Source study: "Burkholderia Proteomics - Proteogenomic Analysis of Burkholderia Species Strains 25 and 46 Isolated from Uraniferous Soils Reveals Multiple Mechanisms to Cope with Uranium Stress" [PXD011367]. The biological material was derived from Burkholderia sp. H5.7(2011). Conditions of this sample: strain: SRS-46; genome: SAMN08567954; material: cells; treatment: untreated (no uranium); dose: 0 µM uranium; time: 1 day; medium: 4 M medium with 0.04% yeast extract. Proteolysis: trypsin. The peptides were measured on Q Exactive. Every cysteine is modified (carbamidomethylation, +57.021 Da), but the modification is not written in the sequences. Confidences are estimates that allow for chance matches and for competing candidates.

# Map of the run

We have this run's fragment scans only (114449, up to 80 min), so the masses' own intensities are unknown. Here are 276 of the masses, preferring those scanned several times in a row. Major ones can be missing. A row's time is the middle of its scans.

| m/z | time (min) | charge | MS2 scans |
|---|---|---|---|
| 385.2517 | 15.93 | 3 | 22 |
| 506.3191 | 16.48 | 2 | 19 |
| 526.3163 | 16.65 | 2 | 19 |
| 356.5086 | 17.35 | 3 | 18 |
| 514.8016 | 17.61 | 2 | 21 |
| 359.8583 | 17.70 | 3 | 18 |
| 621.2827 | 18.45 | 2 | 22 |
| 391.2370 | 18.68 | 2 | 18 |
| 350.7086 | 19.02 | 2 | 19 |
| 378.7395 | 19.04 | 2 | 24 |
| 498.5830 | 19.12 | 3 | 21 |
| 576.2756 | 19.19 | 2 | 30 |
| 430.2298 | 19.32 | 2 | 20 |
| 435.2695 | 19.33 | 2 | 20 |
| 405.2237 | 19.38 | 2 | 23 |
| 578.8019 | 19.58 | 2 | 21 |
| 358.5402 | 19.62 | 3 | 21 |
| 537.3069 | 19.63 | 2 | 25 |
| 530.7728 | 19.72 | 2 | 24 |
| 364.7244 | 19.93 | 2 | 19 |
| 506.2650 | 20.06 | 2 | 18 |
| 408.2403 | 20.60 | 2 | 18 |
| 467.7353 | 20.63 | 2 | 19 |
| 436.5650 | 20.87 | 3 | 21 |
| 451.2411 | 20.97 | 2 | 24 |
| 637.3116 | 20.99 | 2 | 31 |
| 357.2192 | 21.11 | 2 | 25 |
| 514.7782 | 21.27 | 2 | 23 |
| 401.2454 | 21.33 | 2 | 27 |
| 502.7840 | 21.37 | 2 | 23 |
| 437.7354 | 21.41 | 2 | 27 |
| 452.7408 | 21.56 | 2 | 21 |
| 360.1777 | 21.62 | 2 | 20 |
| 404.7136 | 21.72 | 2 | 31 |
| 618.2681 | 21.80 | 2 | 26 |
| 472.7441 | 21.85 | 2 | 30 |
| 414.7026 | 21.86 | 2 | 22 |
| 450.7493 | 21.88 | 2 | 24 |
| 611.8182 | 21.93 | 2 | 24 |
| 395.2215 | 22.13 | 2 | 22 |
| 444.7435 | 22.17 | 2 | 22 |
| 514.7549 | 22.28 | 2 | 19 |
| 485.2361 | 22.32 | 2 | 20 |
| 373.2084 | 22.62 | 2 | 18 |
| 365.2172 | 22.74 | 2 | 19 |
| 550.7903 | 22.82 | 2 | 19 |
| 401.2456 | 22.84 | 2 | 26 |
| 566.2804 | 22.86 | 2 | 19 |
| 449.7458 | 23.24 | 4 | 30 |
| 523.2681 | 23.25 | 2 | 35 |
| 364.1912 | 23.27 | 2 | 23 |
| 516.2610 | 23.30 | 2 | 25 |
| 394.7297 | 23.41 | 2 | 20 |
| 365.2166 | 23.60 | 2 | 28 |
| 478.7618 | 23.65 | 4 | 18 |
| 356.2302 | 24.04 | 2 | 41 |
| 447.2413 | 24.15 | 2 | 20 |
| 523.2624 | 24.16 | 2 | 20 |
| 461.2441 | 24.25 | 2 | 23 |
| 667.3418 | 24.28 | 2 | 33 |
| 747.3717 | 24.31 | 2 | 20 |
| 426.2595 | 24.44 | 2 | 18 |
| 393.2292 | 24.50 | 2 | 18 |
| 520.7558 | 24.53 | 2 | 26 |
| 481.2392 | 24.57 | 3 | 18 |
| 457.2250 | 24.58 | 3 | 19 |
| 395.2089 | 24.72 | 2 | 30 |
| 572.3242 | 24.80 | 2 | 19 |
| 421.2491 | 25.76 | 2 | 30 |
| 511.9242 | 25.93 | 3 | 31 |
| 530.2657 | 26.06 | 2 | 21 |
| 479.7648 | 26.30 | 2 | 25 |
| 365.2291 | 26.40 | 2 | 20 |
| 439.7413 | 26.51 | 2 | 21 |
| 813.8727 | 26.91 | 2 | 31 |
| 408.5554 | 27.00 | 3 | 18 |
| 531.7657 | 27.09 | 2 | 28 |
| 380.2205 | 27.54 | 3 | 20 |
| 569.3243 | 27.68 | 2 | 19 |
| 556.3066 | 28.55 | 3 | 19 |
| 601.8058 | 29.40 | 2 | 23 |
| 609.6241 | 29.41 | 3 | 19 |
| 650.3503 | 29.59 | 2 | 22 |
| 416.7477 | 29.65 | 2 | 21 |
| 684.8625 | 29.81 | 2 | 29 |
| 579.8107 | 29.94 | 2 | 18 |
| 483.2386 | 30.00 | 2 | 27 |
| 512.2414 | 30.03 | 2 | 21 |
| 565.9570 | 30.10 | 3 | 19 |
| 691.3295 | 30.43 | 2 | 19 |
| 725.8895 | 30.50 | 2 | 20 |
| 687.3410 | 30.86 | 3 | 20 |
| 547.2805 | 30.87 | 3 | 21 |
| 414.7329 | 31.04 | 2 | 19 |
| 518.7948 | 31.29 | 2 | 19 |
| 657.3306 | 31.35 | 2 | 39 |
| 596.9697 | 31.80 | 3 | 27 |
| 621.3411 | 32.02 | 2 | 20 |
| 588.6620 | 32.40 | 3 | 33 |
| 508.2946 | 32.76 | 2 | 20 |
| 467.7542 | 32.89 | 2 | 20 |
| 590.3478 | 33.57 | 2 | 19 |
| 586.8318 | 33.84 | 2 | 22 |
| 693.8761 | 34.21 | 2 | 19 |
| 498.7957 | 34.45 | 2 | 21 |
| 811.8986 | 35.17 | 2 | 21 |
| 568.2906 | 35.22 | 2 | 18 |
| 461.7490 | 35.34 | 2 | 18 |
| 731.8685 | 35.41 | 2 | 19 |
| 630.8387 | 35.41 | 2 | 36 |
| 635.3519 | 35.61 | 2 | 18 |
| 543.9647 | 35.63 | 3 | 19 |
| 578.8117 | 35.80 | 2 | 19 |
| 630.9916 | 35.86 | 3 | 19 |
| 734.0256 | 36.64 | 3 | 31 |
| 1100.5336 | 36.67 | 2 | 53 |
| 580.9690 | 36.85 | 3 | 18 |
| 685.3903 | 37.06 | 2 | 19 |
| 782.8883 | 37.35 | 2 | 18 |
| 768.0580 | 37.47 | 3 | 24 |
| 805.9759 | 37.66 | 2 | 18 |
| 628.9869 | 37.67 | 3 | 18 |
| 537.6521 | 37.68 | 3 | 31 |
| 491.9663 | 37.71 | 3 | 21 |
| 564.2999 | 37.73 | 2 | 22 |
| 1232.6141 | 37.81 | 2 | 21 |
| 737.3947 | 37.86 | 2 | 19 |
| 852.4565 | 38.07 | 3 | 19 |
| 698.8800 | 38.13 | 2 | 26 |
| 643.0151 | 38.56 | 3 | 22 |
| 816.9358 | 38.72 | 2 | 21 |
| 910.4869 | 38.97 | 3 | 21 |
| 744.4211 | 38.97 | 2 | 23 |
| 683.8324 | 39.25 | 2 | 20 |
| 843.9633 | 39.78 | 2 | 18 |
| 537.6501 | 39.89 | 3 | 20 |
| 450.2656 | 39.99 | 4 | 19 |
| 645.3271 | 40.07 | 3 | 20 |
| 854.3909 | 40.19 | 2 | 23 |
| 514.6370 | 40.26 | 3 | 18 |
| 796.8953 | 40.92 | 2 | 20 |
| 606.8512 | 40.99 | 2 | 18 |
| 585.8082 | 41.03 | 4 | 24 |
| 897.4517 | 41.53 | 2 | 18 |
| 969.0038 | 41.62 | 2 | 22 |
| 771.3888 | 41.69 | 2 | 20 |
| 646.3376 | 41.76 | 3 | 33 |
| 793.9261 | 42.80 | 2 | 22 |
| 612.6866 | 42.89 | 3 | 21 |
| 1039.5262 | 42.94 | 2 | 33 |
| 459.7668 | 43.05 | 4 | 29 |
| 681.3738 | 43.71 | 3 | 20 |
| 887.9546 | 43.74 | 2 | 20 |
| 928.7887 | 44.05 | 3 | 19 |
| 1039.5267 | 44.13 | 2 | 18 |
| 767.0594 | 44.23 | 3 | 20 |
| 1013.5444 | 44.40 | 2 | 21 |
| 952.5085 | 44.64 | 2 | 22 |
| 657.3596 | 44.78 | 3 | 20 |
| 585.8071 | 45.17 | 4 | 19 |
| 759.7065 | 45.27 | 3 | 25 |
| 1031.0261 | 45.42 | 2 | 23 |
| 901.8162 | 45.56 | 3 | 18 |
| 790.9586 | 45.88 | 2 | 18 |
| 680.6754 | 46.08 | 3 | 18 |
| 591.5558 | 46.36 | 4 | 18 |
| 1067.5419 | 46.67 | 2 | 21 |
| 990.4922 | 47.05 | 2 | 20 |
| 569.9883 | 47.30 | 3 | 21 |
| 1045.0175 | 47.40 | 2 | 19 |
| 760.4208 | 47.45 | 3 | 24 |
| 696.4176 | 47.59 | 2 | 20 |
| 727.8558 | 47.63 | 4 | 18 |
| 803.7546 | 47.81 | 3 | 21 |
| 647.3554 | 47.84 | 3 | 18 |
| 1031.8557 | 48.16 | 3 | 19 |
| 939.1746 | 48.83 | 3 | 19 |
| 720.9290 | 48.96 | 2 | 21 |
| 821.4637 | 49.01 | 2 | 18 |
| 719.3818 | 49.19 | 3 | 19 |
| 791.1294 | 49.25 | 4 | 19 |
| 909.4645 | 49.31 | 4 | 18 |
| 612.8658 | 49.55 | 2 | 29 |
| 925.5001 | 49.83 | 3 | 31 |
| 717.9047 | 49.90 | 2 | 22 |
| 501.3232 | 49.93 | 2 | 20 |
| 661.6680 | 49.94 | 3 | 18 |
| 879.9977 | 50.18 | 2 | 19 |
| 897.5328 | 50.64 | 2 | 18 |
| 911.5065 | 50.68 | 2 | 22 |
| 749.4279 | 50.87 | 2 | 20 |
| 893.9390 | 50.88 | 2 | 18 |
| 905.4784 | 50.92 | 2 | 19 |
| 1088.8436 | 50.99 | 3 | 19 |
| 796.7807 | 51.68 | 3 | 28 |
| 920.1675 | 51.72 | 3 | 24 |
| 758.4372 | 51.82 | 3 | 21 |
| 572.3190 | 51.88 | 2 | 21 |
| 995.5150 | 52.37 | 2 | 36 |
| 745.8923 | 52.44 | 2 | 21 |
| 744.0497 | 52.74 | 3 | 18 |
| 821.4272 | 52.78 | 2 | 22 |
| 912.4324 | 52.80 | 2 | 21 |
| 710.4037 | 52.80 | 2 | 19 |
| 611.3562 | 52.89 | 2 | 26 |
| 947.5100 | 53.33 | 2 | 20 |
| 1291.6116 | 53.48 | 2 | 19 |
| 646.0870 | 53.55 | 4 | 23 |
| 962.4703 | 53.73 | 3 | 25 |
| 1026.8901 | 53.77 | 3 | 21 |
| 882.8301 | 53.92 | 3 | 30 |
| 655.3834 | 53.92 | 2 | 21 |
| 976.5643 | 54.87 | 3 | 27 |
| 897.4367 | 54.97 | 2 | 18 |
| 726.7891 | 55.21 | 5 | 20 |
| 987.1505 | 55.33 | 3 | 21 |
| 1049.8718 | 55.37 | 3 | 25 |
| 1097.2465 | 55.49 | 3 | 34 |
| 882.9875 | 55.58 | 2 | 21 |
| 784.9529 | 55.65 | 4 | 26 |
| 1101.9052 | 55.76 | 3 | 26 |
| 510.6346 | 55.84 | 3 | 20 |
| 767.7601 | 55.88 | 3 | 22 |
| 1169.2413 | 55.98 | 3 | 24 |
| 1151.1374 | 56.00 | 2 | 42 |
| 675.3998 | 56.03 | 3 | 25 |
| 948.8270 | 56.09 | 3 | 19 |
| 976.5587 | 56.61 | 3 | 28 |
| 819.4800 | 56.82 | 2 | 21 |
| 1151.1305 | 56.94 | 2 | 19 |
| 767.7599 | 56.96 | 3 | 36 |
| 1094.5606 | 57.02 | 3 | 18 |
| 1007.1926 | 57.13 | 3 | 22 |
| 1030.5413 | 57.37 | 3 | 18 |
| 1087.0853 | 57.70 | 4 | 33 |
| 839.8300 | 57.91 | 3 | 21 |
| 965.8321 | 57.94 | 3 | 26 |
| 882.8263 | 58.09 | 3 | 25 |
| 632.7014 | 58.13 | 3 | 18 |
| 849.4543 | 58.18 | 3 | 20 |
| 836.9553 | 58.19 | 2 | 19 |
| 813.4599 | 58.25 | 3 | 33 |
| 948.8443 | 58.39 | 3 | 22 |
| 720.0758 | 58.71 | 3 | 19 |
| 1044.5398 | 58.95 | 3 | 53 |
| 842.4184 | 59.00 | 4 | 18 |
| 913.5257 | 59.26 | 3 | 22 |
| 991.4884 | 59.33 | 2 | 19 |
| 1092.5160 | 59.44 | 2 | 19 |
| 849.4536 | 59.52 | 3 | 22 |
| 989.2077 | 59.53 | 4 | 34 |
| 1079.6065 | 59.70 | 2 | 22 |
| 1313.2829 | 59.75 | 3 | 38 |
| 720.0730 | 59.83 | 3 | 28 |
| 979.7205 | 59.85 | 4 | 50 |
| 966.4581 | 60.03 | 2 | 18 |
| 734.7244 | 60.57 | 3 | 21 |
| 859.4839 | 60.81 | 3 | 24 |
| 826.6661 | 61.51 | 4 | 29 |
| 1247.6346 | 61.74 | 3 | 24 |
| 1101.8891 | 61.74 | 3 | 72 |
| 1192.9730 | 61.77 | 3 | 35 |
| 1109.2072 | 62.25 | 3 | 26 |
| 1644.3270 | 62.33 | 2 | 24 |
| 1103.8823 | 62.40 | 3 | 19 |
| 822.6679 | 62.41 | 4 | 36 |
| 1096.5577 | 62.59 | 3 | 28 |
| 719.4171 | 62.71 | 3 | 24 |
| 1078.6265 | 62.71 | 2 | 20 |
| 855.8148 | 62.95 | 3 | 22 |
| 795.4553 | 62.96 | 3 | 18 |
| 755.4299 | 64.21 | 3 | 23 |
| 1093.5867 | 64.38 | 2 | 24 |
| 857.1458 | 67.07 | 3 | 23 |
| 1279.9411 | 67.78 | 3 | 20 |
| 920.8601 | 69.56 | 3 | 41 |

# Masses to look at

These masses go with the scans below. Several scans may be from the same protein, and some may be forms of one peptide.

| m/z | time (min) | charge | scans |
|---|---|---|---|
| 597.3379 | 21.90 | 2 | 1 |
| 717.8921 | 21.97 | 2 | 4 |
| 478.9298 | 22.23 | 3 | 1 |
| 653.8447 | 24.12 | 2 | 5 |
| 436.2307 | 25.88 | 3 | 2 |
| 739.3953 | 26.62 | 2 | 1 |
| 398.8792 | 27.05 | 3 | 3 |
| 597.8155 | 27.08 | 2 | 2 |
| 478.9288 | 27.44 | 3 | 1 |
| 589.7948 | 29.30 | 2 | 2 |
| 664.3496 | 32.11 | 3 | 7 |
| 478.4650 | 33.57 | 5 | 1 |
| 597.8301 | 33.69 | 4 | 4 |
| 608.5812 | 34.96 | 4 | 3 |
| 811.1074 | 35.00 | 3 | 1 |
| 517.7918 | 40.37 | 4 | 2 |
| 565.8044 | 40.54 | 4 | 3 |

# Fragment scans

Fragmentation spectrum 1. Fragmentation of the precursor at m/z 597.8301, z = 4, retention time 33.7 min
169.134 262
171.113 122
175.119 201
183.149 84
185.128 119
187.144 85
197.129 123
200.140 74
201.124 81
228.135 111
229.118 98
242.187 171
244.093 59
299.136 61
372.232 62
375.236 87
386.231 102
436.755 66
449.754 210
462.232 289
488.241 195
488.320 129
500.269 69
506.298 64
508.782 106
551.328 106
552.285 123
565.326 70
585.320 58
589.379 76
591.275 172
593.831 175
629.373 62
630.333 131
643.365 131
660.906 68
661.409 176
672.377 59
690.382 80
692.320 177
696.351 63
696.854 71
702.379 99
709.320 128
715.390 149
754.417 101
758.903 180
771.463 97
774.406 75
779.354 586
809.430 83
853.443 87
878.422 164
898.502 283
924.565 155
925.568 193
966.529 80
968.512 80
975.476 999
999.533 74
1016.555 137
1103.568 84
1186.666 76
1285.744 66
First choice: KIRFPETSGIGVKPVSTEGTER
Confidence: very strong
Protein: Isocitrate dehydrogenase [NADP] (VL15_38600, A0A0J5VW45, Burkholderia cepacia)
Explained peaks: 975.476 is y9, 779.354 is y7, 462.232 is y4, 169.134 is internal PV-CO, 175.119 is y1, 488.241 is y9^2+, 758.903 is y15^2+, 692.320 is y6, 593.831 is b11^2+, 591.275 is y5, 242.187 is b2, 878.422 is y8, 715.390 is y14^2+, 1016.555 is b9, 630.333 is y12^2+, 643.365 is b12^2+, 197.129 is internal PV, 552.285 is y10^2+, 171.113 is internal GI, 228.135 is internal GIG, 508.782 is b9^2+, 386.231 is b6^2+, 754.417 is b6-NH3, 771.463 is b6, 1103.568 is y10, 809.430 is y16^2+, 1186.666 is b11, 999.533 is b9-NH3, 565.326 is b10^2+, 500.269 is b9-NH3^2+, 436.755 is b7^2+, 1285.744 is b12, 585.320 is b11-NH3^2+

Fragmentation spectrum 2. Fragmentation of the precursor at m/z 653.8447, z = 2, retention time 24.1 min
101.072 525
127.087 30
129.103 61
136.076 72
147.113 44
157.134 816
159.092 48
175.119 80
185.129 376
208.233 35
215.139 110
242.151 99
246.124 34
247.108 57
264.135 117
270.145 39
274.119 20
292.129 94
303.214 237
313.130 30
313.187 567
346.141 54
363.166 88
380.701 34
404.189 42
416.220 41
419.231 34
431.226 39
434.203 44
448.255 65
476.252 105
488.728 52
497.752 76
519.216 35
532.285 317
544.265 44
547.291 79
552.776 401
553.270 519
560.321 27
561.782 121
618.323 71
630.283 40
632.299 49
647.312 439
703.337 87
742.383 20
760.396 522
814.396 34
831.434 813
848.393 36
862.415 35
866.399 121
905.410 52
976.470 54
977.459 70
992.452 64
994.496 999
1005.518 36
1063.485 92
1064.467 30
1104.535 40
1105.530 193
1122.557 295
First choice: AIQYAIDNDRK
Confidence: very strong
Protein: Isocitrate dehydrogenase [NADP] (VL15_38600, A0A0J5VW45, Burkholderia cepacia)
Explained peaks: 994.496 is y8, 157.134 is a2, 831.434 is y7, 313.187 is b3, 101.072 is imm. Q, 760.396 is y6, 553.270 is y9-NH3^2+, 647.312 is y5, 552.776 is y9-H2O^2+, 185.129 is b2, 532.285 is y4, 1122.557 is y9, 303.214 is y2, 1105.530 is y9-NH3, 561.782 is y9^2+, 264.135 is internal QY-CO, 476.252 is b4, 242.151 is internal IQ, 292.129 is internal QY, 363.166 is internal QYA, 547.291 is b5, 497.752 is y8^2+, 136.076 is imm. Y, 618.323 is y10^2+, 448.255 is a4, 129.103 is y1-H2O, 147.113 is y1, 416.220 is y7^2+, 630.283 is y5-NH3, 380.701 is y6^2+, 742.383 is y6-H2O

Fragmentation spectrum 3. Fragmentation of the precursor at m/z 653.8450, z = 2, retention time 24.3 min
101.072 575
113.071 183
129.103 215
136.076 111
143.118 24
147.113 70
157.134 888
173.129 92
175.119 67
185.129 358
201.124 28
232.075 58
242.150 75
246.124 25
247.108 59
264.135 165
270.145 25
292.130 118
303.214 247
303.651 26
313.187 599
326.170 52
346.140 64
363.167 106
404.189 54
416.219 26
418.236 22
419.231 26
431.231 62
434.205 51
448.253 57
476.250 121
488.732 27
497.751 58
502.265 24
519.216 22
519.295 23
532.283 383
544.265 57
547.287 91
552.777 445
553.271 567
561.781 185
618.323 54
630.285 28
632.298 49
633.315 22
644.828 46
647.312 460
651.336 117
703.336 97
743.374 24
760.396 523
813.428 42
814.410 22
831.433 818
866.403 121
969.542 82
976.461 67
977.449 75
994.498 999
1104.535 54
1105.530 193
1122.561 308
The same precursor as scan 2 and at about the same time. Recurring here: that scan's y6, y7, y7^2+, y8, y8^2+, y9, y9^2+ and y10^2+.
First choice: AIQYAIDNDRK
Confidence: very strong
Protein: Isocitrate dehydrogenase [NADP] (VL15_38600, A0A0J5VW45, Burkholderia cepacia)
Explained peaks: 994.498 is y8, 157.134 is a2, 831.433 is y7, 313.187 is b3, 101.072 is imm. Q, 553.271 is y9-NH3^2+, 760.396 is y6, 647.312 is y5, 552.777 is y9-H2O^2+, 532.283 is y4, 185.129 is b2, 1122.561 is y9, 303.214 is y2, 129.103 is y1-H2O, 1105.530 is y9-NH3, 561.781 is y9^2+, 264.135 is internal QY-CO, 476.250 is b4, 292.130 is internal QY, 136.076 is imm. Y, 363.167 is internal QYA, 547.287 is b5, 242.150 is internal IQ, 147.113 is y1, 497.751 is y8^2+, 448.253 is a4, 618.323 is y10^2+, 1104.535 is y9-H2O, 813.428 is y7-H2O, 630.285 is y5-NH3, 416.219 is y7^2+, 743.374 is y6-NH3, 519.295 is a5, 418.236 is y3, 814.410 is y7-NH3

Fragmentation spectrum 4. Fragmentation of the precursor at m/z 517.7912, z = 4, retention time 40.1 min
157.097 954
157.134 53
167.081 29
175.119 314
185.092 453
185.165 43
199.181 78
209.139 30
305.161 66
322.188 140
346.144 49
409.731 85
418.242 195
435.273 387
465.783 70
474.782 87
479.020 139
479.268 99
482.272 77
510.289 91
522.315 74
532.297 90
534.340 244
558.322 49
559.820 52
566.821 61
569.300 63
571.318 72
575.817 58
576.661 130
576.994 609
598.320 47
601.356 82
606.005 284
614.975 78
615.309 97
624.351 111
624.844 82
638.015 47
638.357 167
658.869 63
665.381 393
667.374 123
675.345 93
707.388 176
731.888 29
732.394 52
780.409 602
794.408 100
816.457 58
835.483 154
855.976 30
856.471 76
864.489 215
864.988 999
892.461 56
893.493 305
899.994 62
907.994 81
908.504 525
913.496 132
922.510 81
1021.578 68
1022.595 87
First choice: GVPSPVREPQKIDMVIFR
Confidence: very strong
Protein: Isocitrate dehydrogenase [NADP] (VL15_38600, A0A0J5VW45, Burkholderia cepacia)
Explained peaks: 864.988 is b16-H2O^2+, 157.097 is b2, 780.409 is y6, 185.092 is internal PS, 665.381 is y5, 435.273 is y3, 175.119 is y1, 893.493 is y7, 534.340 is y4, 864.489 is y14^2+, 418.242 is y3-NH3, 707.388 is internal PVREPQ, 322.188 is y2, 576.661 is y14^3+, 907.994 is y15^2+, 482.272 is internal PVRE, 1021.578 is y8, 305.161 is y2-NH3, 346.144 is internal DMV, 638.015 is y16^3+, 855.976 is y14-NH3^2+, 167.081 is internal PS-H2O

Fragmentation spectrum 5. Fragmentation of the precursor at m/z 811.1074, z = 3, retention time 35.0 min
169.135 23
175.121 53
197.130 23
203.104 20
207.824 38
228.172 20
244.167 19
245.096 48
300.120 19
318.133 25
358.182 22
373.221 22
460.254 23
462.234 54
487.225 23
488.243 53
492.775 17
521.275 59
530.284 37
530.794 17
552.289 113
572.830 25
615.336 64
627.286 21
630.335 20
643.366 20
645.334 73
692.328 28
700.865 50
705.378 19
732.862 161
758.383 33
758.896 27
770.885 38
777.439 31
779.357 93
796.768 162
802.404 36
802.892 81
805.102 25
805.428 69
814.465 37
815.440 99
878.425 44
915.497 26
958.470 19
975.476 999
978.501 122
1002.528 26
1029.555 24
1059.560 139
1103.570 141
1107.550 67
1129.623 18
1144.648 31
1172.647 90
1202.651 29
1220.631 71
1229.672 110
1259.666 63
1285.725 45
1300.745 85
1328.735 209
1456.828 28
Against scan 1, this peptide measures about 43.01 Da heavier. The peaks in common include scan 1's y7, y8, y9, y9^2+, y10, y10^2+, y12^2+ and y15^2+. Moved by the same mass, divided by the ion's charge: that scan's b6 to 814.465, b9 to 1059.560, b9^2+ to 530.284, b11 to 1229.672, b11^2+ to 615.336.
First choice: K[Carbamyl]IRFPETSGIGVKPVSTEGTER
Confidence: moderate
Could also be: [Carbamyl]-KIRFPETSGIGVKPVSTEGTER (very weak)
The site of the modification is ambiguous.
Protein: Isocitrate dehydrogenase [NADP] (VL15_38600, A0A0J5VW45, Burkholderia cepacia)
Explained peaks (top candidate): 975.476 is y9, 1328.735 is b12, 1103.570 is y10, 1059.560 is b9, 552.289 is y10^2+, 1229.672 is b11, 779.357 is y7, 1172.647 is b10, 1300.745 is a12, 805.428 is precursor-NH3^3+, 615.336 is b11^2+, 1259.666 is y12, 521.275 is b9-H2O^2+, 462.234 is y4, 175.121 is y1, 488.243 is y9^2+, 878.425 is y8, 530.284 is b9^2+, 814.465 is b6, 777.439 is b14^2+, 1144.648 is a10, 1202.651 is y11, 1456.828 is b13, 692.328 is y6, 758.896 is y15^2+, 1002.528 is b8, 915.497 is b7, 318.133 is internal ETS, 805.102 is precursor-H2O^3+, 169.135 is internal PV-CO, 197.130 is internal PV, 228.172 is internal VK, 630.335 is y12^2+, 300.120 is internal ETS-H2O, 492.775 is b8-H2O^2+

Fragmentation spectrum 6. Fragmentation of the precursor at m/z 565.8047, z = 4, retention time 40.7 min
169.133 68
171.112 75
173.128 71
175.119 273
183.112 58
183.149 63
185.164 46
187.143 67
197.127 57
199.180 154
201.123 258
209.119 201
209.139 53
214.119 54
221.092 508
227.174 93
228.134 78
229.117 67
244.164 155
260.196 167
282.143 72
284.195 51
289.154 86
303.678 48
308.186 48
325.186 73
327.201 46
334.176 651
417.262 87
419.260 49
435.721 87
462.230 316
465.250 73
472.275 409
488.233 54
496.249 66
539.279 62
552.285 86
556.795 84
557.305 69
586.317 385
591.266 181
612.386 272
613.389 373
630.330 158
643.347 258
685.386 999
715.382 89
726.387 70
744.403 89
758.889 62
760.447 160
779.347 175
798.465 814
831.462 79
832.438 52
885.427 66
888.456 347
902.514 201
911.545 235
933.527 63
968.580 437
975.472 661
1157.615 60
Relative to scan 1, this peptide measures about 128.10 Da lighter. Shared peaks include scan 1's y5, y7, y9, y9^2+, y10^2+, y12^2+, y14^2+ and y15^2+. Shifted by that mass: that scan's b6 to 643.347 (b5 here), b9 to 888.456 (b8 here).
First choice: IRFPETSGIGVKPVSTEGTER
Confidence: very strong
Protein: Isocitrate dehydrogenase [NADP] (VL15_38600, A0A0J5VW45, Burkholderia cepacia)
Explained peaks: 975.472 is y9, 888.456 is b8, 462.230 is y4, 175.119 is y1, 643.347 is b5, 591.266 is y5, 779.347 is y7, 630.330 is y12^2+, 715.382 is y14^2+, 744.403 is b6, 417.262 is b3, 435.721 is b8-H2O^2+, 552.285 is y10^2+, 228.134 is internal GIG, 726.387 is b6-H2O, 557.305 is b16^3+, 758.889 is y15^2+, 1157.615 is b11, 488.233 is y9^2+, 327.201 is internal GIGV
Another precursor seems to contribute: YGLLVNPDLK/2 at m/z 566.32, with 221.092 is b2, 260.196 is y2, 334.176 is b3, 472.275 is y4, 586.317 is y5, 685.386 is y6, 798.465 is y7, 911.545 is y8

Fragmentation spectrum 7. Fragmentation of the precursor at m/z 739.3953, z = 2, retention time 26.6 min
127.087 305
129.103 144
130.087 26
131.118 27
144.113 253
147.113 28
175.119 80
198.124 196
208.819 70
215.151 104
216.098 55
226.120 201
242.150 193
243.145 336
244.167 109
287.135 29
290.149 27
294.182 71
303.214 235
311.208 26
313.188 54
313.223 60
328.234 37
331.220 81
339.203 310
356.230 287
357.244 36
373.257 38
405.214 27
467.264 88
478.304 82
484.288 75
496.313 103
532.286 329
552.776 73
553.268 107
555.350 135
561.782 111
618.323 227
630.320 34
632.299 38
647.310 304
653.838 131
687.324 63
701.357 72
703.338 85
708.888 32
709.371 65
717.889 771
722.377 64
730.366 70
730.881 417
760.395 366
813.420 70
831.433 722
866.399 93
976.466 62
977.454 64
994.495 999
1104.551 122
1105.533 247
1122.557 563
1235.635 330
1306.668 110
Relative to scan 3, this peptide measures about 171.10 Da heavier. The peaks in common include that scan's y4, y5, y6, y7, y8, y9, y9^2+ and y10^2+. Shifted by that mass: that scan's b2 to 356.230 (b3 here), b3 to 484.288 (b4 here).
First choice: K[Carbamyl]AIQYAIDNDRK
Confidence: strong
Protein: Isocitrate dehydrogenase [NADP] (VL15_38600, A0A0J5VW45, Burkholderia cepacia)
Explained peaks: 994.495 is y8, 831.433 is y7, 1122.557 is y9, 730.881 is precursor-NH3^2+, 760.395 is y6, 243.145 is b2, 1235.635 is y10, 532.286 is y4, 339.203 is b3-NH3, 647.310 is y5, 356.230 is b3, 144.113 is a1, 1105.533 is y9-NH3, 303.214 is y2, 618.323 is y10^2+, 226.120 is b2-NH3, 242.150 is internal IQ, 129.103 is y1-H2O, 653.838 is y11^2+, 1104.551 is y9-H2O, 561.782 is y9^2+, 1306.668 is y11, 553.268 is y9-NH3^2+, 215.151 is a2, 467.264 is b4-NH3, 484.288 is b4, 552.776 is y9-H2O^2+, 701.357 is b6-NH3, 813.420 is y7-H2O, 313.188 is internal AIQ, 328.234 is a3, 630.320 is b5-NH3, 147.113 is y1, 405.214 is internal IQY, 130.087 is y1-NH3

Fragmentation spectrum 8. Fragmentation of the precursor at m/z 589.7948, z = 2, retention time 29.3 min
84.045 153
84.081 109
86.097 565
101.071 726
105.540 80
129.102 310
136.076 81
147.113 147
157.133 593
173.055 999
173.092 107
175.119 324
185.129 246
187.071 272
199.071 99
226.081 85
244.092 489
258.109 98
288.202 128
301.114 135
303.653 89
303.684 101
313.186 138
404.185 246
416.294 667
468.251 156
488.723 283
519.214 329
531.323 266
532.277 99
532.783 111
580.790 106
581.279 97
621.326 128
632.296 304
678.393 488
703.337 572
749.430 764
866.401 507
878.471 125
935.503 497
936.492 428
Compared with scan 2, this peptide measures about 128.10 Da lighter. Recurring here: scan 2's b2 and b3. Moved by the same mass: that scan's y2 to 175.119 (y1 here), y4 to 404.185 (y3 here), y5 to 519.214 (y4 here), y6 to 632.296 (y5 here), y7 to 703.337 (y6 here).
First choice: AIQYAIDNDR
Confidence: very strong
Protein: Isocitrate dehydrogenase [NADP] (VL15_38600, A0A0J5VW45, Burkholderia cepacia)
Explained peaks: 101.071 is imm. Q, 157.133 is a2, 703.337 is y6, 86.097 is imm. L/I, 866.401 is y7, 519.214 is y4, 175.119 is y1, 632.296 is y5, 488.723 is y8-H2O^2+, 404.185 is y3, 185.129 is b2, 84.045 is imm. Q-NH3, 313.186 is b3, 580.790 is precursor-H2O^2+, 581.279 is precursor-NH3^2+, 136.076 is imm. Y

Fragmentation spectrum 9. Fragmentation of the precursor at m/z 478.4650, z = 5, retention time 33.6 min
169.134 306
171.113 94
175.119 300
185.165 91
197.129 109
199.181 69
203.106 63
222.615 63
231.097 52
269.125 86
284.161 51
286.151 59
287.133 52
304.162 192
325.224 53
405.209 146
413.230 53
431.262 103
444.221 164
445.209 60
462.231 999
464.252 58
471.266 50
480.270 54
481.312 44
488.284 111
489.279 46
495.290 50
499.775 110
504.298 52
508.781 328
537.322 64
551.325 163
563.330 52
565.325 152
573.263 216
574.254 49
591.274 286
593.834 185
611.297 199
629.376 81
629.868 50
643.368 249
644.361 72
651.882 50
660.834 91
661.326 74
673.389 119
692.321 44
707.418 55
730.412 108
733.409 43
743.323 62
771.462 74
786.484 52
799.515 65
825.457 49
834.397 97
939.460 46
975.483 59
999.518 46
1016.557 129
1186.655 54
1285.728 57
The same neutral mass as scan 1, at another charge and at about the same time. The peaks in common include that scan's b11^2+, b12, b12^2+, y1, y4, y5, y6 and y9.
First choice: KIRFPETSGIGVKPVSTEGTER
Confidence: very strong
Protein: Isocitrate dehydrogenase [NADP] (VL15_38600, A0A0J5VW45, Burkholderia cepacia)
Explained peaks: 462.231 is y4, 508.781 is b9^2+, 169.134 is internal PV-CO, 175.119 is y1, 591.274 is y5, 643.368 is b12^2+, 573.263 is y5-H2O, 304.162 is y2, 593.834 is b11^2+, 444.221 is y4-H2O, 565.325 is b10^2+, 405.209 is y3, 1016.557 is b9, 499.775 is b9-H2O^2+, 197.129 is internal PV, 171.113 is internal GI, 771.462 is b6, 537.322 is b15^3+, 203.106 is y3^2+, 222.615 is y4-H2O^2+, 445.209 is y4-NH3, 286.151 is y2-H2O, 975.483 is y9, 1285.728 is b12, 707.418 is b13^2+, 480.270 is b8^2+, 1186.655 is b11, 325.224 is internal VKP, 231.097 is internal ET, 287.133 is y2-NH3, 504.298 is b14^3+, 284.161 is internal PVS, 471.266 is b8-H2O^2+, 574.254 is y5-NH3, 999.518 is b9-NH3, 692.321 is y6

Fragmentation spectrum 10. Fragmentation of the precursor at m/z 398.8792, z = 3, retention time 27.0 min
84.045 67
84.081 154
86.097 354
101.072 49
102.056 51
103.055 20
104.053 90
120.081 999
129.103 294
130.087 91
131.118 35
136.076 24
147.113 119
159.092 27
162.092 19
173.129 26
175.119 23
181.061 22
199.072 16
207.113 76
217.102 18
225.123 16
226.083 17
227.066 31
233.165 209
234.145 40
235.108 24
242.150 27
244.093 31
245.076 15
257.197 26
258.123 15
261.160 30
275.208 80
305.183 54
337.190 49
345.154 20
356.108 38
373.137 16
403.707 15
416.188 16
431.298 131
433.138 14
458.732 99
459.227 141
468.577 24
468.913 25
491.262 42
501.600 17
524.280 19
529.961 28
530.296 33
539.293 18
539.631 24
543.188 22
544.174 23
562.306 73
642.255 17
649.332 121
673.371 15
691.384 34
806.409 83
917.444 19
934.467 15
First choice: FLQDEMGVKK
Confidence: very strong
Protein: Isocitrate dehydrogenase [NADP] (VL15_38600, A0A0J5VW45, Burkholderia cepacia)
Explained peaks: 120.081 is imm. F, 86.097 is imm. L/I, 129.103 is y1-H2O, 233.165 is a2, 84.081 is imm. K-NH3, 459.227 is y8-NH3^2+, 431.298 is y4, 147.113 is y1, 458.732 is y8-H2O^2+, 130.087 is y1-NH3, 104.053 is imm. M, 806.409 is y7, 275.208 is y2, 84.045 is imm. E-H2O, 102.056 is imm. E, 101.072 is imm. Q, 337.190 is y6-H2O^2+, 691.384 is y6, 227.066 is internal DE-H2O, 244.093 is internal QD, 261.160 is b2, 242.150 is internal LQ, 257.197 is y2-H2O, 524.280 is y9^2+, 917.444 is y8-NH3, 373.137 is internal QDE, 245.076 is internal DE, 934.467 is y8, 673.371 is y6-H2O, 403.707 is y7^2+, 433.138 is internal DEMG

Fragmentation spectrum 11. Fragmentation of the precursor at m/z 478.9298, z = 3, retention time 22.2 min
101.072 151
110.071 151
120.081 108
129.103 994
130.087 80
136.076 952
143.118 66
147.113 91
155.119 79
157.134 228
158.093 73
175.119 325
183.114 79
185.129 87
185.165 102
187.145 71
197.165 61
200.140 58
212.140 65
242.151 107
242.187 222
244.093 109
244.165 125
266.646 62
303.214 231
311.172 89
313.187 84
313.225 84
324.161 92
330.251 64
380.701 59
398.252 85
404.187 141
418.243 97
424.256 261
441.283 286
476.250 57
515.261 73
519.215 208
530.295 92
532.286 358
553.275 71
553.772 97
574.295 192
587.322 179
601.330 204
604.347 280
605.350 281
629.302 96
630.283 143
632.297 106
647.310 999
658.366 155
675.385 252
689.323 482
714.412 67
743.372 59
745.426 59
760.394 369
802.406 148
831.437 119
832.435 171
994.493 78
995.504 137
Compared with scan 7, the neutral mass is about 43.01 Da lighter. The peaks in common include scan 7's y1, y2, y4, y5, y6, y7 and y8. Moved by the same mass: that scan's b2 to 200.140, b3 to 313.225, b4 to 441.283.
First choice: KAIQYAIDNDRK
Confidence: very strong
Protein: Isocitrate dehydrogenase [NADP] (VL15_38600, A0A0J5VW45, Burkholderia cepacia)
Explained peaks: 647.310 is y5, 129.103 is y1-H2O, 136.076 is imm. Y, 760.394 is y6, 532.286 is y4, 441.283 is b4, 604.347 is b5, 424.256 is b4-NH3, 675.385 is b6, 303.214 is y2, 157.134 is internal AI-CO, 587.322 is b5-NH3, 658.366 is b6-NH3, 101.072 is imm. Q, 630.283 is y5-NH3, 831.437 is y7, 242.151 is internal IQ, 553.772 is y9-NH3^2+ iso1, 418.243 is y3, 629.302 is y5-H2O, 324.161 is y5^2+, 147.113 is y1, 185.129 is internal AI, 313.187 is internal AIQ, 313.225 is b3, 130.087 is y1-NH3, 183.114 is b2-NH3, 994.493 is y8, 515.261 is y4-NH3, 553.275 is y9-NH3^2+, 212.140 is b4-H2O^2+, 266.646 is y4^2+, 380.701 is y6^2+, 743.372 is y6-NH3, 200.140 is b2, 476.250 is internal AIQY
Another precursor seems to contribute: GDALAAGSAPK/2 at m/z 479.25, with 244.093 is b3, 244.165 is y2, 530.295 is y6, 601.330 is y7, 714.412 is y8

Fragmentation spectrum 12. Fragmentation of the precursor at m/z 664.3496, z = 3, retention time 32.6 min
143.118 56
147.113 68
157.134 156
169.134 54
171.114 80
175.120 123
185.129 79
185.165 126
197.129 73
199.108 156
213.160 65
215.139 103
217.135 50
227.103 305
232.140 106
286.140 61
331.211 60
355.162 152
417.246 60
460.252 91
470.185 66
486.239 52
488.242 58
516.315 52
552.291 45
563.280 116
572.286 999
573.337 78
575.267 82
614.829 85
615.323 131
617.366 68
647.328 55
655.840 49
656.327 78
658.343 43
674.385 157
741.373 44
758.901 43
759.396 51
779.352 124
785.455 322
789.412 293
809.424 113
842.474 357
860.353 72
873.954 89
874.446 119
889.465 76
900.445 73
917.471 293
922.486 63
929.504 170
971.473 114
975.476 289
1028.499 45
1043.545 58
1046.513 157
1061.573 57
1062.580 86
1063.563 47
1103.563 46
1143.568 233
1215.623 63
Relative to scan 6, the neutral mass is about 269.16 Da lighter. Shared peaks include that scan's y1, y7, y9, y9^2+, y10^2+ and y15^2+.
First choice: FPETSGIGVKPVSTEGTER
Confidence: strong
Protein: Isocitrate dehydrogenase [NADP] (VL15_38600, A0A0J5VW45, Burkholderia cepacia)
Explained peaks: 975.476 is y9, 615.323 is y18^3+, 779.352 is y7, 175.120 is y1, 809.424 is y16^2+, 873.954 is y17^2+, 900.445 is b18-NH3^2+, 922.486 is y18^2+, 488.242 is y9^2+, 759.396 is y15^2+ iso1, 217.135 is a2, 1103.563 is y10, 552.291 is y10^2+, 658.343 is precursor-H2O^3+, 758.901 is y15^2+

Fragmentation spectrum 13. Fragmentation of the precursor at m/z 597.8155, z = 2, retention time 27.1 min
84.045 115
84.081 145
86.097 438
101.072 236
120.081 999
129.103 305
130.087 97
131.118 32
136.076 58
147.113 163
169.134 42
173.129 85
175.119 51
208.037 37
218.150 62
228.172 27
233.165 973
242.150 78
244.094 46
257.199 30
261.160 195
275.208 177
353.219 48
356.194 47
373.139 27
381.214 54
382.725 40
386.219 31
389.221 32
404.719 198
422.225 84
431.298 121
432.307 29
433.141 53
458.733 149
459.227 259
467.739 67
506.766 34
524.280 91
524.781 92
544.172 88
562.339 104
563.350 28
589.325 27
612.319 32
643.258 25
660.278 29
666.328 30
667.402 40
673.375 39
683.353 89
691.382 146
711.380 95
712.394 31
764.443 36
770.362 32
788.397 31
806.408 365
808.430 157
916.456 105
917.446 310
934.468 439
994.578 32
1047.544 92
Same neutral mass as scan 10, in a different charge state and at about the same time. The peaks in common include scan 10's b2, y1, y2, y4, y6, y7, y8 and y9^2+.
First choice: FLQDEMGVKK
Confidence: very strong
Protein: Isocitrate dehydrogenase [NADP] (VL15_38600, A0A0J5VW45, Burkholderia cepacia)
Explained peaks: 120.081 is imm. F, 233.165 is a2, 934.468 is y8, 86.097 is imm. L/I, 806.408 is y7, 917.446 is y8-NH3, 129.103 is y1-H2O, 459.227 is y8-NH3^2+, 101.072 is imm. Q, 261.160 is b2, 275.208 is y2, 147.113 is y1, 458.733 is y8-H2O^2+, 691.382 is y6, 84.081 is imm. K-NH3, 431.298 is y4, 84.045 is imm. E-H2O, 916.456 is y8-H2O, 562.339 is y5, 130.087 is y1-NH3, 1047.544 is y9, 524.781 is y9^2+ iso1, 524.280 is y9^2+, 242.150 is internal LQ, 467.739 is y8^2+, 433.141 is internal DEMG, 244.094 is internal QD, 673.375 is y6-H2O, 389.221 is b3, 788.397 is y7-H2O, 257.199 is y2-H2O, 228.172 is internal VK, 373.139 is internal QDE

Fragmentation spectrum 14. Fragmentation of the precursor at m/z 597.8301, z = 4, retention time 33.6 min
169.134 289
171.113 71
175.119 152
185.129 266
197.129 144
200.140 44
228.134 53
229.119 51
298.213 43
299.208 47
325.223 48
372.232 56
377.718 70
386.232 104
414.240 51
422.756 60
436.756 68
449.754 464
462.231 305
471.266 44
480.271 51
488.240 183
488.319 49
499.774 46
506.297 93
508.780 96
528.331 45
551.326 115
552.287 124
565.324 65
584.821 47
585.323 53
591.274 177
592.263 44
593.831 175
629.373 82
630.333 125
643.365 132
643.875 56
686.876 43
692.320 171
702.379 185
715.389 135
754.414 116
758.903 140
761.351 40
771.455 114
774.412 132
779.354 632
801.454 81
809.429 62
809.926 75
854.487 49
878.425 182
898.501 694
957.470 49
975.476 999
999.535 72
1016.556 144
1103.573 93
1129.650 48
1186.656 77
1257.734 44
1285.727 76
The same precursor as scan 1 and at about the same time. Recurring here: that scan's y9, y9^2+, y10, y10^2+, y12^2+, y14^2+, y15^2+ and y16^2+.
First choice: KIRFPETSGIGVKPVSTEGTER
Confidence: very strong
Protein: Isocitrate dehydrogenase [NADP] (VL15_38600, A0A0J5VW45, Burkholderia cepacia)
Explained peaks: 975.476 is y9, 779.354 is y7, 462.231 is y4, 169.134 is internal PV-CO, 488.240 is y9^2+, 878.425 is y8, 591.274 is y5, 593.831 is b11^2+, 692.320 is y6, 175.119 is y1, 197.129 is internal PV, 1016.556 is b9, 758.903 is y15^2+, 715.389 is y14^2+, 643.365 is b12^2+, 630.333 is y12^2+, 552.287 is y10^2+, 771.455 is b6, 386.232 is b6^2+, 508.780 is b9^2+, 1103.573 is y10, 1186.656 is b11, 1285.727 is b12, 809.926 is y16^2+ iso1, 999.535 is b9-NH3, 171.113 is internal GI, 377.718 is b6-NH3^2+, 436.756 is b7^2+, 565.324 is b10^2+, 809.429 is y16^2+, 585.323 is b11-NH3^2+, 228.134 is internal GIG, 480.271 is b8^2+, 854.487 is b7-H2O, 957.470 is y9-H2O, 325.223 is internal VKP, 1129.650 is b10, 584.821 is b11-H2O^2+, 499.774 is b9-H2O^2+, 528.331 is b4-NH3, 1257.734 is a12, 471.266 is b8-H2O^2+, 686.876 is y13^2+, 761.351 is y7-H2O

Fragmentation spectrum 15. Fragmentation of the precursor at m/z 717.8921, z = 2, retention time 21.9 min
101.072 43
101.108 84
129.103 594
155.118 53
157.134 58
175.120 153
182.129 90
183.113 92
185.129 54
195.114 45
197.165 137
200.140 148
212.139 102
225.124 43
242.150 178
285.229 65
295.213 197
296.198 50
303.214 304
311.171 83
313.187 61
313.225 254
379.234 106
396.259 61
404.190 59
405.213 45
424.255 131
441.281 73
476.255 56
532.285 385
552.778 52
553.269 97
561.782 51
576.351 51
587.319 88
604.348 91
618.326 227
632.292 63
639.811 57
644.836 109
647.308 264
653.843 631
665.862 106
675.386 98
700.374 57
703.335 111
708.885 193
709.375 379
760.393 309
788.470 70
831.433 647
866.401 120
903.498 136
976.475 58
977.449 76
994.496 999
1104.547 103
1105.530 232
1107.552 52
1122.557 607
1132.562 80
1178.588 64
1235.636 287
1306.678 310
Same neutral mass as scan 11, at another charge and at about the same time. The peaks in common include that scan's b5, b6, y2, y4, y5, y6, y7 and y8.
First choice: KAIQYAIDNDRK
Confidence: very strong
Protein: Isocitrate dehydrogenase [NADP] (VL15_38600, A0A0J5VW45, Burkholderia cepacia)
Explained peaks: 994.496 is y8, 831.433 is y7, 653.843 is y11^2+, 1122.557 is y9, 129.103 is y1-H2O, 532.285 is y4, 709.375 is precursor-NH3^2+, 1306.678 is y11, 760.393 is y6, 303.214 is y2, 1235.636 is y10, 647.308 is y5, 313.225 is b3, 1105.530 is y9-NH3, 618.326 is y10^2+, 295.213 is b3-H2O, 708.885 is precursor-H2O^2+, 242.150 is internal IQ, 200.140 is b2, 903.498 is b8, 424.255 is b4-NH3, 644.836 is b11^2+, 1104.547 is y9-H2O, 675.386 is b6, 553.269 is y9-NH3^2+, 183.113 is b2-NH3, 604.348 is b5, 182.129 is b2-H2O, 587.319 is b5-NH3, 101.108 is a1, 1132.562 is b10, 441.281 is b4, 788.470 is b7, 285.229 is a3, 313.187 is internal AIQ, 157.134 is internal AI-CO, 976.475 is y8-H2O, 476.255 is internal AIQY, 185.129 is internal AI, 552.778 is y9-H2O^2+, 576.351 is a5, 561.782 is y9^2+, 296.198 is b3-NH3, 405.213 is internal IQY, 101.072 is imm. Q

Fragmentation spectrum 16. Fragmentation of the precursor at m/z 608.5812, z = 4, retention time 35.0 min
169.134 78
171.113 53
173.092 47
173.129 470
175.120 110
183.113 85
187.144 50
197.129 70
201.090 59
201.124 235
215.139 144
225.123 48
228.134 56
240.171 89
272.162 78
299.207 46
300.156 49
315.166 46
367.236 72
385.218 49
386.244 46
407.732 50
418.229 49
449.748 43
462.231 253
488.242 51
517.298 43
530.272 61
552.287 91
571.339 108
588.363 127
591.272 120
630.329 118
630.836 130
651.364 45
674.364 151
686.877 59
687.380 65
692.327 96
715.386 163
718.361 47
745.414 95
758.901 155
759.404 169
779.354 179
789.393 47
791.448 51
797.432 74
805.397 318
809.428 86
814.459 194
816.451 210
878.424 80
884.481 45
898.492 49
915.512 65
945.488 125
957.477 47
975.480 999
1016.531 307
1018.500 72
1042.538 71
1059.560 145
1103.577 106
Compared with scan 1, this peptide measures about 43.00 Da heavier. Shared peaks include that scan's y9, y9^2+, y10, y10^2+, y12^2+, y14^2+, y15^2+ and y16^2+. Moved by the same mass, divided by the ion's charge: that scan's b6 to 814.459, b6^2+ to 407.732, b9 to 1059.560.
First choice: K[Carbamyl]IRFPETSGIGVKPVSTEGTER
Confidence: moderate
Could also be: [Carbamyl]-KIRFPETSGIGVKPVSTEGTER (very weak)
The site of the modification is ambiguous.
Protein: Isocitrate dehydrogenase [NADP] (VL15_38600, A0A0J5VW45, Burkholderia cepacia)
Explained peaks (top candidate): 975.480 is y9, 462.231 is y4, 814.459 is b6, 779.354 is y7, 759.404 is y15^2+ iso1, 715.386 is y14^2+, 758.901 is y15^2+, 1059.560 is b9, 630.836 is y12^2+ iso1, 588.363 is b4, 591.272 is y5, 630.329 is y12^2+, 175.120 is y1, 571.339 is b4-NH3, 1103.577 is y10, 692.327 is y6, 552.287 is y10^2+, 809.428 is y16^2+, 878.424 is y8, 272.162 is b6^3+, 169.134 is internal PV-CO, 797.432 is b6-NH3, 1042.538 is b9-NH3, 197.129 is internal PV, 687.380 is y13^2+ iso1, 915.512 is b7, 530.272 is internal RFPE, 686.877 is y13^2+, 228.134 is internal GIG, 171.113 is internal GI, 488.242 is y9^2+, 407.732 is b6^2+, 898.492 is b7-NH3, 957.477 is y9-H2O, 315.166 is internal SGIG, 449.748 is b7-NH3^2+

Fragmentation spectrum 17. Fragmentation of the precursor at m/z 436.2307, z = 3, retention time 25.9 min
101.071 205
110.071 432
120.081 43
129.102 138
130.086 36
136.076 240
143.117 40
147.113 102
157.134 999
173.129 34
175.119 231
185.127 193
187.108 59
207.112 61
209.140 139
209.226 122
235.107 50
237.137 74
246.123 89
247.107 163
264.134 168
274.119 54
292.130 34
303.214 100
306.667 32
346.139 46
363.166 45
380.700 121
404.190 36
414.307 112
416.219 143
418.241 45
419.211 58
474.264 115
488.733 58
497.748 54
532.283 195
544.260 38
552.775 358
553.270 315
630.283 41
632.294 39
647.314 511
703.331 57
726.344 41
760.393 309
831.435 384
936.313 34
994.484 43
The same neutral mass as scan 2, in a different charge state, but 2 min later. Recurring here: that scan's y4, y5, y6, y6^2+, y7, y7^2+, y8 and y8^2+.
First choice: AIQYAIDNDRK
Confidence: very strong
Protein: Isocitrate dehydrogenase [NADP] (VL15_38600, A0A0J5VW45, Burkholderia cepacia)
Explained peaks: 157.134 is a2, 647.314 is y5, 831.435 is y7, 552.775 is y9-H2O^2+, 553.270 is y9-NH3^2+, 760.393 is y6, 136.076 is imm. Y, 101.071 is imm. Q, 532.283 is y4, 185.127 is b2, 264.134 is internal QY-CO, 416.219 is y7^2+, 129.102 is y1-H2O, 380.700 is y6^2+, 147.113 is y1, 303.214 is y2, 207.112 is internal YA-CO, 497.748 is y8^2+, 235.107 is internal YA, 418.241 is y3, 363.166 is internal QYA, 994.484 is y8, 630.283 is y5-NH3, 130.086 is y1-NH3, 292.130 is internal QY

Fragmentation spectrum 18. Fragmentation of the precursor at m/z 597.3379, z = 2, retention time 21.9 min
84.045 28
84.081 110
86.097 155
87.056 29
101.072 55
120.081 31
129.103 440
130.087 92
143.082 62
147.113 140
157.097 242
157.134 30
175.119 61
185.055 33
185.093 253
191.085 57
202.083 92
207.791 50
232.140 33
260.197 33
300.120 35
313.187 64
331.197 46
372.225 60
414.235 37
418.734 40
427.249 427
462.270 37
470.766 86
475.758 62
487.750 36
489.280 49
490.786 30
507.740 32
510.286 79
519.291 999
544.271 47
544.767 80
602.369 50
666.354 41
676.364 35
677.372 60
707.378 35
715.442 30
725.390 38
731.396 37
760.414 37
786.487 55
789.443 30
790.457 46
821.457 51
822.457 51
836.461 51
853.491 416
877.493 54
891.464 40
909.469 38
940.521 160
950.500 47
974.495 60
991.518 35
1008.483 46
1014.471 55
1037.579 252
Against scan 4, this peptide measures about 874.47 Da lighter. Recurring here: scan 4's b2. Shifted by that mass, divided by the ion's charge: scan 4's y14^2+ to 427.249 (y7^2+ here), y15^2+ to 470.766 (y8^2+ here).
First choice: GVPSPVREPQK
Confidence: very strong
Protein: Isocitrate dehydrogenase [NADP] (VL15_38600, A0A0J5VW45, Burkholderia cepacia)
Explained peaks: 519.291 is y9^2+, 129.103 is a2, 427.249 is y7^2+, 853.491 is y7, 185.093 is internal PS, 1037.579 is y9, 157.097 is b2, 940.521 is y8, 147.113 is y1, 84.081 is imm. K-NH3, 130.087 is y1-NH3, 470.766 is y8^2+, 510.286 is y9-H2O^2+, 372.225 is y3, 101.072 is imm. Q, 836.461 is y7-NH3, 666.354 is internal PSPVRE, 418.734 is y7-NH3^2+, 84.045 is imm. E-H2O

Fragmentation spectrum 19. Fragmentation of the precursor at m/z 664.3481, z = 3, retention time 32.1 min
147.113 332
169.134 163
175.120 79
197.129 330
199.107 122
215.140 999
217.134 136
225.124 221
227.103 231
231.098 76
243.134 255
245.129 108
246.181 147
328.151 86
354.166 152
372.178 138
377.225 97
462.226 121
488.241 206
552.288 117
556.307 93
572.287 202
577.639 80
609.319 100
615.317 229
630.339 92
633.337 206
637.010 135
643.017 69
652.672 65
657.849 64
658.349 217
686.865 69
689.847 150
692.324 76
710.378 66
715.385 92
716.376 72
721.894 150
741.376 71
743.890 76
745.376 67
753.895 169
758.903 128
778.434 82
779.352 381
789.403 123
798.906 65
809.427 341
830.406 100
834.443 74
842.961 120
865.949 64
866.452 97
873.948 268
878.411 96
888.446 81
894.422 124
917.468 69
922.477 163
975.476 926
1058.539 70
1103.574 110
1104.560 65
The same precursor as scan 12 and at about the same time. Recurring here: scan 12's y9^2+, y10, y10^2+, y15^2+, y16^2+, y17^2+, y18^2+ and y18^3+.
First choice: FPETSGIGVKPVSTEGTER
Confidence: very strong
Protein: Isocitrate dehydrogenase [NADP] (VL15_38600, A0A0J5VW45, Burkholderia cepacia)
Explained peaks: 975.476 is y9, 779.352 is y7, 809.427 is y16^2+, 873.948 is y17^2+, 615.317 is y18^3+, 488.241 is y9^2+, 922.477 is y18^2+, 217.134 is a2, 758.903 is y15^2+, 462.226 is y4, 552.288 is y10^2+, 1103.574 is y10, 245.129 is b2, 878.411 is y8, 715.385 is y14^2+, 630.339 is y12^2+, 328.151 is internal PET, 888.446 is b9, 175.120 is y1, 692.324 is y6
Another precursor seems to contribute: EIELKDKLQNM[Oxidation]GAQMVK/3 at m/z 664.35, with 147.113 is y1, 243.134 is b2, 246.181 is y2, 372.178 is b3, 377.225 is y3, 633.337 is y6, 894.422 is y8

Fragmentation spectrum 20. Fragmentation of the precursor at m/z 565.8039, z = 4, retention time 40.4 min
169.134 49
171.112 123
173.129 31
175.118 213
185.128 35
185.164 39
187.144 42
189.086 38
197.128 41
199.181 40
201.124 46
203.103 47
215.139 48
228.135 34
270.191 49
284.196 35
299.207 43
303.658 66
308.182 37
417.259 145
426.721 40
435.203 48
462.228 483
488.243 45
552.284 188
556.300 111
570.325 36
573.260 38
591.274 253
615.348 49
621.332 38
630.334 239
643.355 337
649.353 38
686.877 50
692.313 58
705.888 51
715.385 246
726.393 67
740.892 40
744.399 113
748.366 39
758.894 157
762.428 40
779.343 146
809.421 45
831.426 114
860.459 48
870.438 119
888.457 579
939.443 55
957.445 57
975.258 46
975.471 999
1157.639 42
Same precursor as scan 6 and at about the same time. Recurring here: scan 6's y5, y7, y9, y9^2+, y10^2+, y12^2+, y14^2+ and y15^2+.
First choice: IRFPETSGIGVKPVSTEGTER
Confidence: very strong
Protein: Isocitrate dehydrogenase [NADP] (VL15_38600, A0A0J5VW45, Burkholderia cepacia)
Explained peaks: 975.471 is y9, 888.457 is b8, 462.228 is y4, 643.355 is b5, 591.274 is y5, 715.385 is y14^2+, 630.334 is y12^2+, 175.118 is y1, 552.284 is y10^2+, 758.894 is y15^2+, 779.343 is y7, 417.259 is b3, 171.112 is internal GI, 870.438 is b8-H2O, 831.426 is b7, 744.399 is b6, 726.393 is b6-H2O, 692.313 is y6, 957.445 is y9-H2O, 686.877 is y13^2+, 270.191 is b2, 169.134 is internal PV-CO, 860.459 is a8, 809.421 is y16^2+, 488.243 is y9^2+, 1157.639 is b11, 197.128 is internal PV, 621.332 is y12-H2O^2+, 573.260 is y5-H2O, 189.086 is internal TS, 228.135 is internal GIG

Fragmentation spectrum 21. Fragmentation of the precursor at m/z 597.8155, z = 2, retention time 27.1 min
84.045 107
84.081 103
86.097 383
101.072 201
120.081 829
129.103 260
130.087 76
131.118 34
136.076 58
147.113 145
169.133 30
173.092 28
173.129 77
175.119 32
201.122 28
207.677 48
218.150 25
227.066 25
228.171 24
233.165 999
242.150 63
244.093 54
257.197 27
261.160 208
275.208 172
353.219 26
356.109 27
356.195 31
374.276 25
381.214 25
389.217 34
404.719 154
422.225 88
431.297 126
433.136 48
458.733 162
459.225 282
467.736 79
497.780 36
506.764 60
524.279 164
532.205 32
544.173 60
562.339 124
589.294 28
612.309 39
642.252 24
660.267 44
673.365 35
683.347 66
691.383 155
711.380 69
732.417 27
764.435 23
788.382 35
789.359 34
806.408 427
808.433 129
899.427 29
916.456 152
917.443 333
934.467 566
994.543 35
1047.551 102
The same precursor as scan 13 and at about the same time. Shared peaks include scan 13's y4, y5, y6, y7, y8, y8^2+, y9 and y9^2+.
First choice: FLQDEMGVKK
Confidence: very strong
Protein: Isocitrate dehydrogenase [NADP] (VL15_38600, A0A0J5VW45, Burkholderia cepacia)
Explained peaks: 233.165 is a2, 120.081 is imm. F, 934.467 is y8, 806.408 is y7, 86.097 is imm. L/I, 917.443 is y8-NH3, 459.225 is y8-NH3^2+, 129.103 is y1-H2O, 261.160 is b2, 101.072 is imm. Q, 275.208 is y2, 524.279 is y9^2+, 458.733 is y8-H2O^2+, 691.383 is y6, 916.456 is y8-H2O, 147.113 is y1, 431.297 is y4, 562.339 is y5, 84.045 is imm. E-H2O, 84.081 is imm. K-NH3, 1047.551 is y9, 467.736 is y8^2+, 130.087 is y1-NH3, 242.150 is internal LQ, 244.093 is internal QD, 433.136 is internal DEMG, 673.365 is y6-H2O, 389.217 is b3, 589.294 is precursor-NH3^2+, 257.197 is y2-H2O, 374.276 is y3, 228.171 is internal VK

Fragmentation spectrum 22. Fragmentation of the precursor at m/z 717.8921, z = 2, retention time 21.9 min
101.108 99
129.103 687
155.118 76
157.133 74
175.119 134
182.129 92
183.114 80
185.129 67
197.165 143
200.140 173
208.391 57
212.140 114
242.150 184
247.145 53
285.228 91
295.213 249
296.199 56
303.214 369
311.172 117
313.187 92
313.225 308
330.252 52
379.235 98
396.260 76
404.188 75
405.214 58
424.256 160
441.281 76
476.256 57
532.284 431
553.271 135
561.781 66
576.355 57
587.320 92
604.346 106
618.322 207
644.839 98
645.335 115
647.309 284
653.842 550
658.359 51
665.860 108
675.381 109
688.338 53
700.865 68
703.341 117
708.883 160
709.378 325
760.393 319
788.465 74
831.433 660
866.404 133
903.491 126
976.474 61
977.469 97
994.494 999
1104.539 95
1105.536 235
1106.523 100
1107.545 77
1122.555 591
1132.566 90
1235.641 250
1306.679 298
Same precursor as scan 15 and at about the same time. Shared peaks include that scan's y7, y8, y9, y9^2+, y10, y10^2+, y11 and y11^2+.
First choice: KAIQYAIDNDRK
Confidence: very strong
Protein: Isocitrate dehydrogenase [NADP] (VL15_38600, A0A0J5VW45, Burkholderia cepacia)
Explained peaks: 994.494 is y8, 129.103 is y1-H2O, 831.433 is y7, 1122.555 is y9, 653.842 is y11^2+, 532.284 is y4, 303.214 is y2, 709.378 is precursor-NH3^2+, 760.393 is y6, 313.225 is b3, 1306.679 is y11, 647.309 is y5, 1235.641 is y10, 295.213 is b3-H2O, 1105.536 is y9-NH3, 618.322 is y10^2+, 242.150 is internal IQ, 200.140 is b2, 424.256 is b4-NH3, 708.883 is precursor-H2O^2+, 553.271 is y9-NH3^2+, 903.491 is b8, 645.335 is y11-NH3^2+, 675.381 is b6, 604.346 is b5, 101.108 is a1, 644.839 is b11^2+, 977.469 is y8-NH3, 1104.539 is y9-H2O, 587.320 is b5-NH3, 182.129 is b2-H2O, 313.187 is internal AIQ, 285.228 is a3, 1132.566 is b10, 183.114 is b2-NH3, 441.281 is b4, 788.465 is b7, 157.133 is internal AI-CO, 185.129 is internal AI, 561.781 is y9^2+, 976.474 is y8-H2O, 405.214 is internal IQY, 576.355 is a5, 296.199 is b3-NH3, 658.359 is b6-NH3

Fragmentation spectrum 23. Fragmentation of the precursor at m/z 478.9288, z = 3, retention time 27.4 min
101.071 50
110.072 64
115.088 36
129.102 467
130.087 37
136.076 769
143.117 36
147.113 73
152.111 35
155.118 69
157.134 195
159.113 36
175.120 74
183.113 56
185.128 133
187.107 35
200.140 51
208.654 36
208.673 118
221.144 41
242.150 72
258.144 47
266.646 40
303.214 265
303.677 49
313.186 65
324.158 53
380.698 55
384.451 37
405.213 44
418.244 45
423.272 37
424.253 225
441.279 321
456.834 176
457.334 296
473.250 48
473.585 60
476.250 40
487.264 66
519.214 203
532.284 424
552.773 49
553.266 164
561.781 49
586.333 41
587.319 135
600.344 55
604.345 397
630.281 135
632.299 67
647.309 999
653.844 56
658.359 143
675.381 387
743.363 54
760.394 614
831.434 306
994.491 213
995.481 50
The same precursor as scan 11, but 5 min later. Shared peaks include that scan's y4, y4^2+, y5, y5^2+, y6, y6^2+, y7 and y8.
First choice: KAIQYAIDNDRK
Confidence: very strong
Protein: Isocitrate dehydrogenase [NADP] (VL15_38600, A0A0J5VW45, Burkholderia cepacia)
Explained peaks: 647.309 is y5, 136.076 is imm. Y, 760.394 is y6, 129.102 is y1-H2O, 532.284 is y4, 604.345 is b5, 675.381 is b6, 441.279 is b4, 831.434 is y7, 303.214 is y2, 424.253 is b4-NH3, 994.491 is y8, 157.134 is internal AI-CO, 553.266 is y9-NH3^2+, 658.359 is b6-NH3, 587.319 is b5-NH3, 630.281 is y5-NH3, 185.128 is internal AI, 147.113 is y1, 242.150 is internal IQ, 313.186 is internal AIQ, 473.585 is precursor-NH3^3+ iso1, 183.113 is b2-NH3, 653.844 is y11^2+, 380.698 is y6^2+, 743.363 is y6-NH3, 324.158 is y5^2+, 200.140 is b2, 101.071 is imm. Q, 552.773 is y9-H2O^2+, 561.781 is y9^2+, 473.250 is precursor-NH3^3+, 418.244 is y3, 405.213 is internal IQY, 221.144 is b4^2+, 586.333 is b5-H2O, 476.250 is internal AIQY, 266.646 is y4^2+, 130.087 is y1-NH3, 423.272 is b4-H2O, 152.111 is y2^2+

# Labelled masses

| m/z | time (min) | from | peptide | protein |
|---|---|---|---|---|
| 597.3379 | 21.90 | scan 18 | GVPSPVREPQK | Isocitrate dehydrogenase [NADP] (A0A0J5VW45) |
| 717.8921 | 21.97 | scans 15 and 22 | KAIQYAIDNDRK | Isocitrate dehydrogenase [NADP] (A0A0J5VW45) |
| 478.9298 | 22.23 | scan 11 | KAIQYAIDNDRK | Isocitrate dehydrogenase [NADP] (A0A0J5VW45) |
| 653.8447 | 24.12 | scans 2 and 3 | AIQYAIDNDRK | Isocitrate dehydrogenase [NADP] (A0A0J5VW45) |
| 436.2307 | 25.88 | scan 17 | AIQYAIDNDRK | Isocitrate dehydrogenase [NADP] (A0A0J5VW45) |
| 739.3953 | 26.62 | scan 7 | K[Carbamyl]AIQYAIDNDRK | Isocitrate dehydrogenase [NADP] (A0A0J5VW45) |
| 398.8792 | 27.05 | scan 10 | FLQDEMGVKK | Isocitrate dehydrogenase [NADP] (A0A0J5VW45) |
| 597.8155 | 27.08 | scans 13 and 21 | FLQDEMGVKK | Isocitrate dehydrogenase [NADP] (A0A0J5VW45) |
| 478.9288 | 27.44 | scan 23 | KAIQYAIDNDRK | Isocitrate dehydrogenase [NADP] (A0A0J5VW45) |
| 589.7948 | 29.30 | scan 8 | AIQYAIDNDR | Isocitrate dehydrogenase [NADP] (A0A0J5VW45) |
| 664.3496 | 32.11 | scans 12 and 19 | FPETSGIGVKPVSTEGTER | Isocitrate dehydrogenase [NADP] (A0A0J5VW45) |
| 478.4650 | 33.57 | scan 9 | KIRFPETSGIGVKPVSTEGTER | Isocitrate dehydrogenase [NADP] (A0A0J5VW45) |
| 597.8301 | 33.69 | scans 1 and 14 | KIRFPETSGIGVKPVSTEGTER | Isocitrate dehydrogenase [NADP] (A0A0J5VW45) |
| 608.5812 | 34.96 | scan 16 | K[Carbamyl]IRFPETSGIGVKPVSTEGTER (site uncertain) | Isocitrate dehydrogenase [NADP] (A0A0J5VW45) |
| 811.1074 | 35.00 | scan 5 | K[Carbamyl]IRFPETSGIGVKPVSTEGTER (site uncertain) | Isocitrate dehydrogenase [NADP] (A0A0J5VW45) |
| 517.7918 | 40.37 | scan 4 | GVPSPVREPQKIDMVIFR | Isocitrate dehydrogenase [NADP] (A0A0J5VW45) |
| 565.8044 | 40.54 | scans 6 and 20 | IRFPETSGIGVKPVSTEGTER | Isocitrate dehydrogenase [NADP] (A0A0J5VW45) |

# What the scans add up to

- Scans 1, 2, 3, 4, 5, 6, 7, 8, 9, 10, 11, 12, 13, 14, 15, 16, 17, 18, 19, 20, 21, 22 and 23: 9 peptides of Isocitrate dehydrogenase [NADP] (VL15_38600, A0A0J5VW45, Burkholderia cepacia). These scans cover residues 138-155, 180-210 and 214-225 of its 418 residues.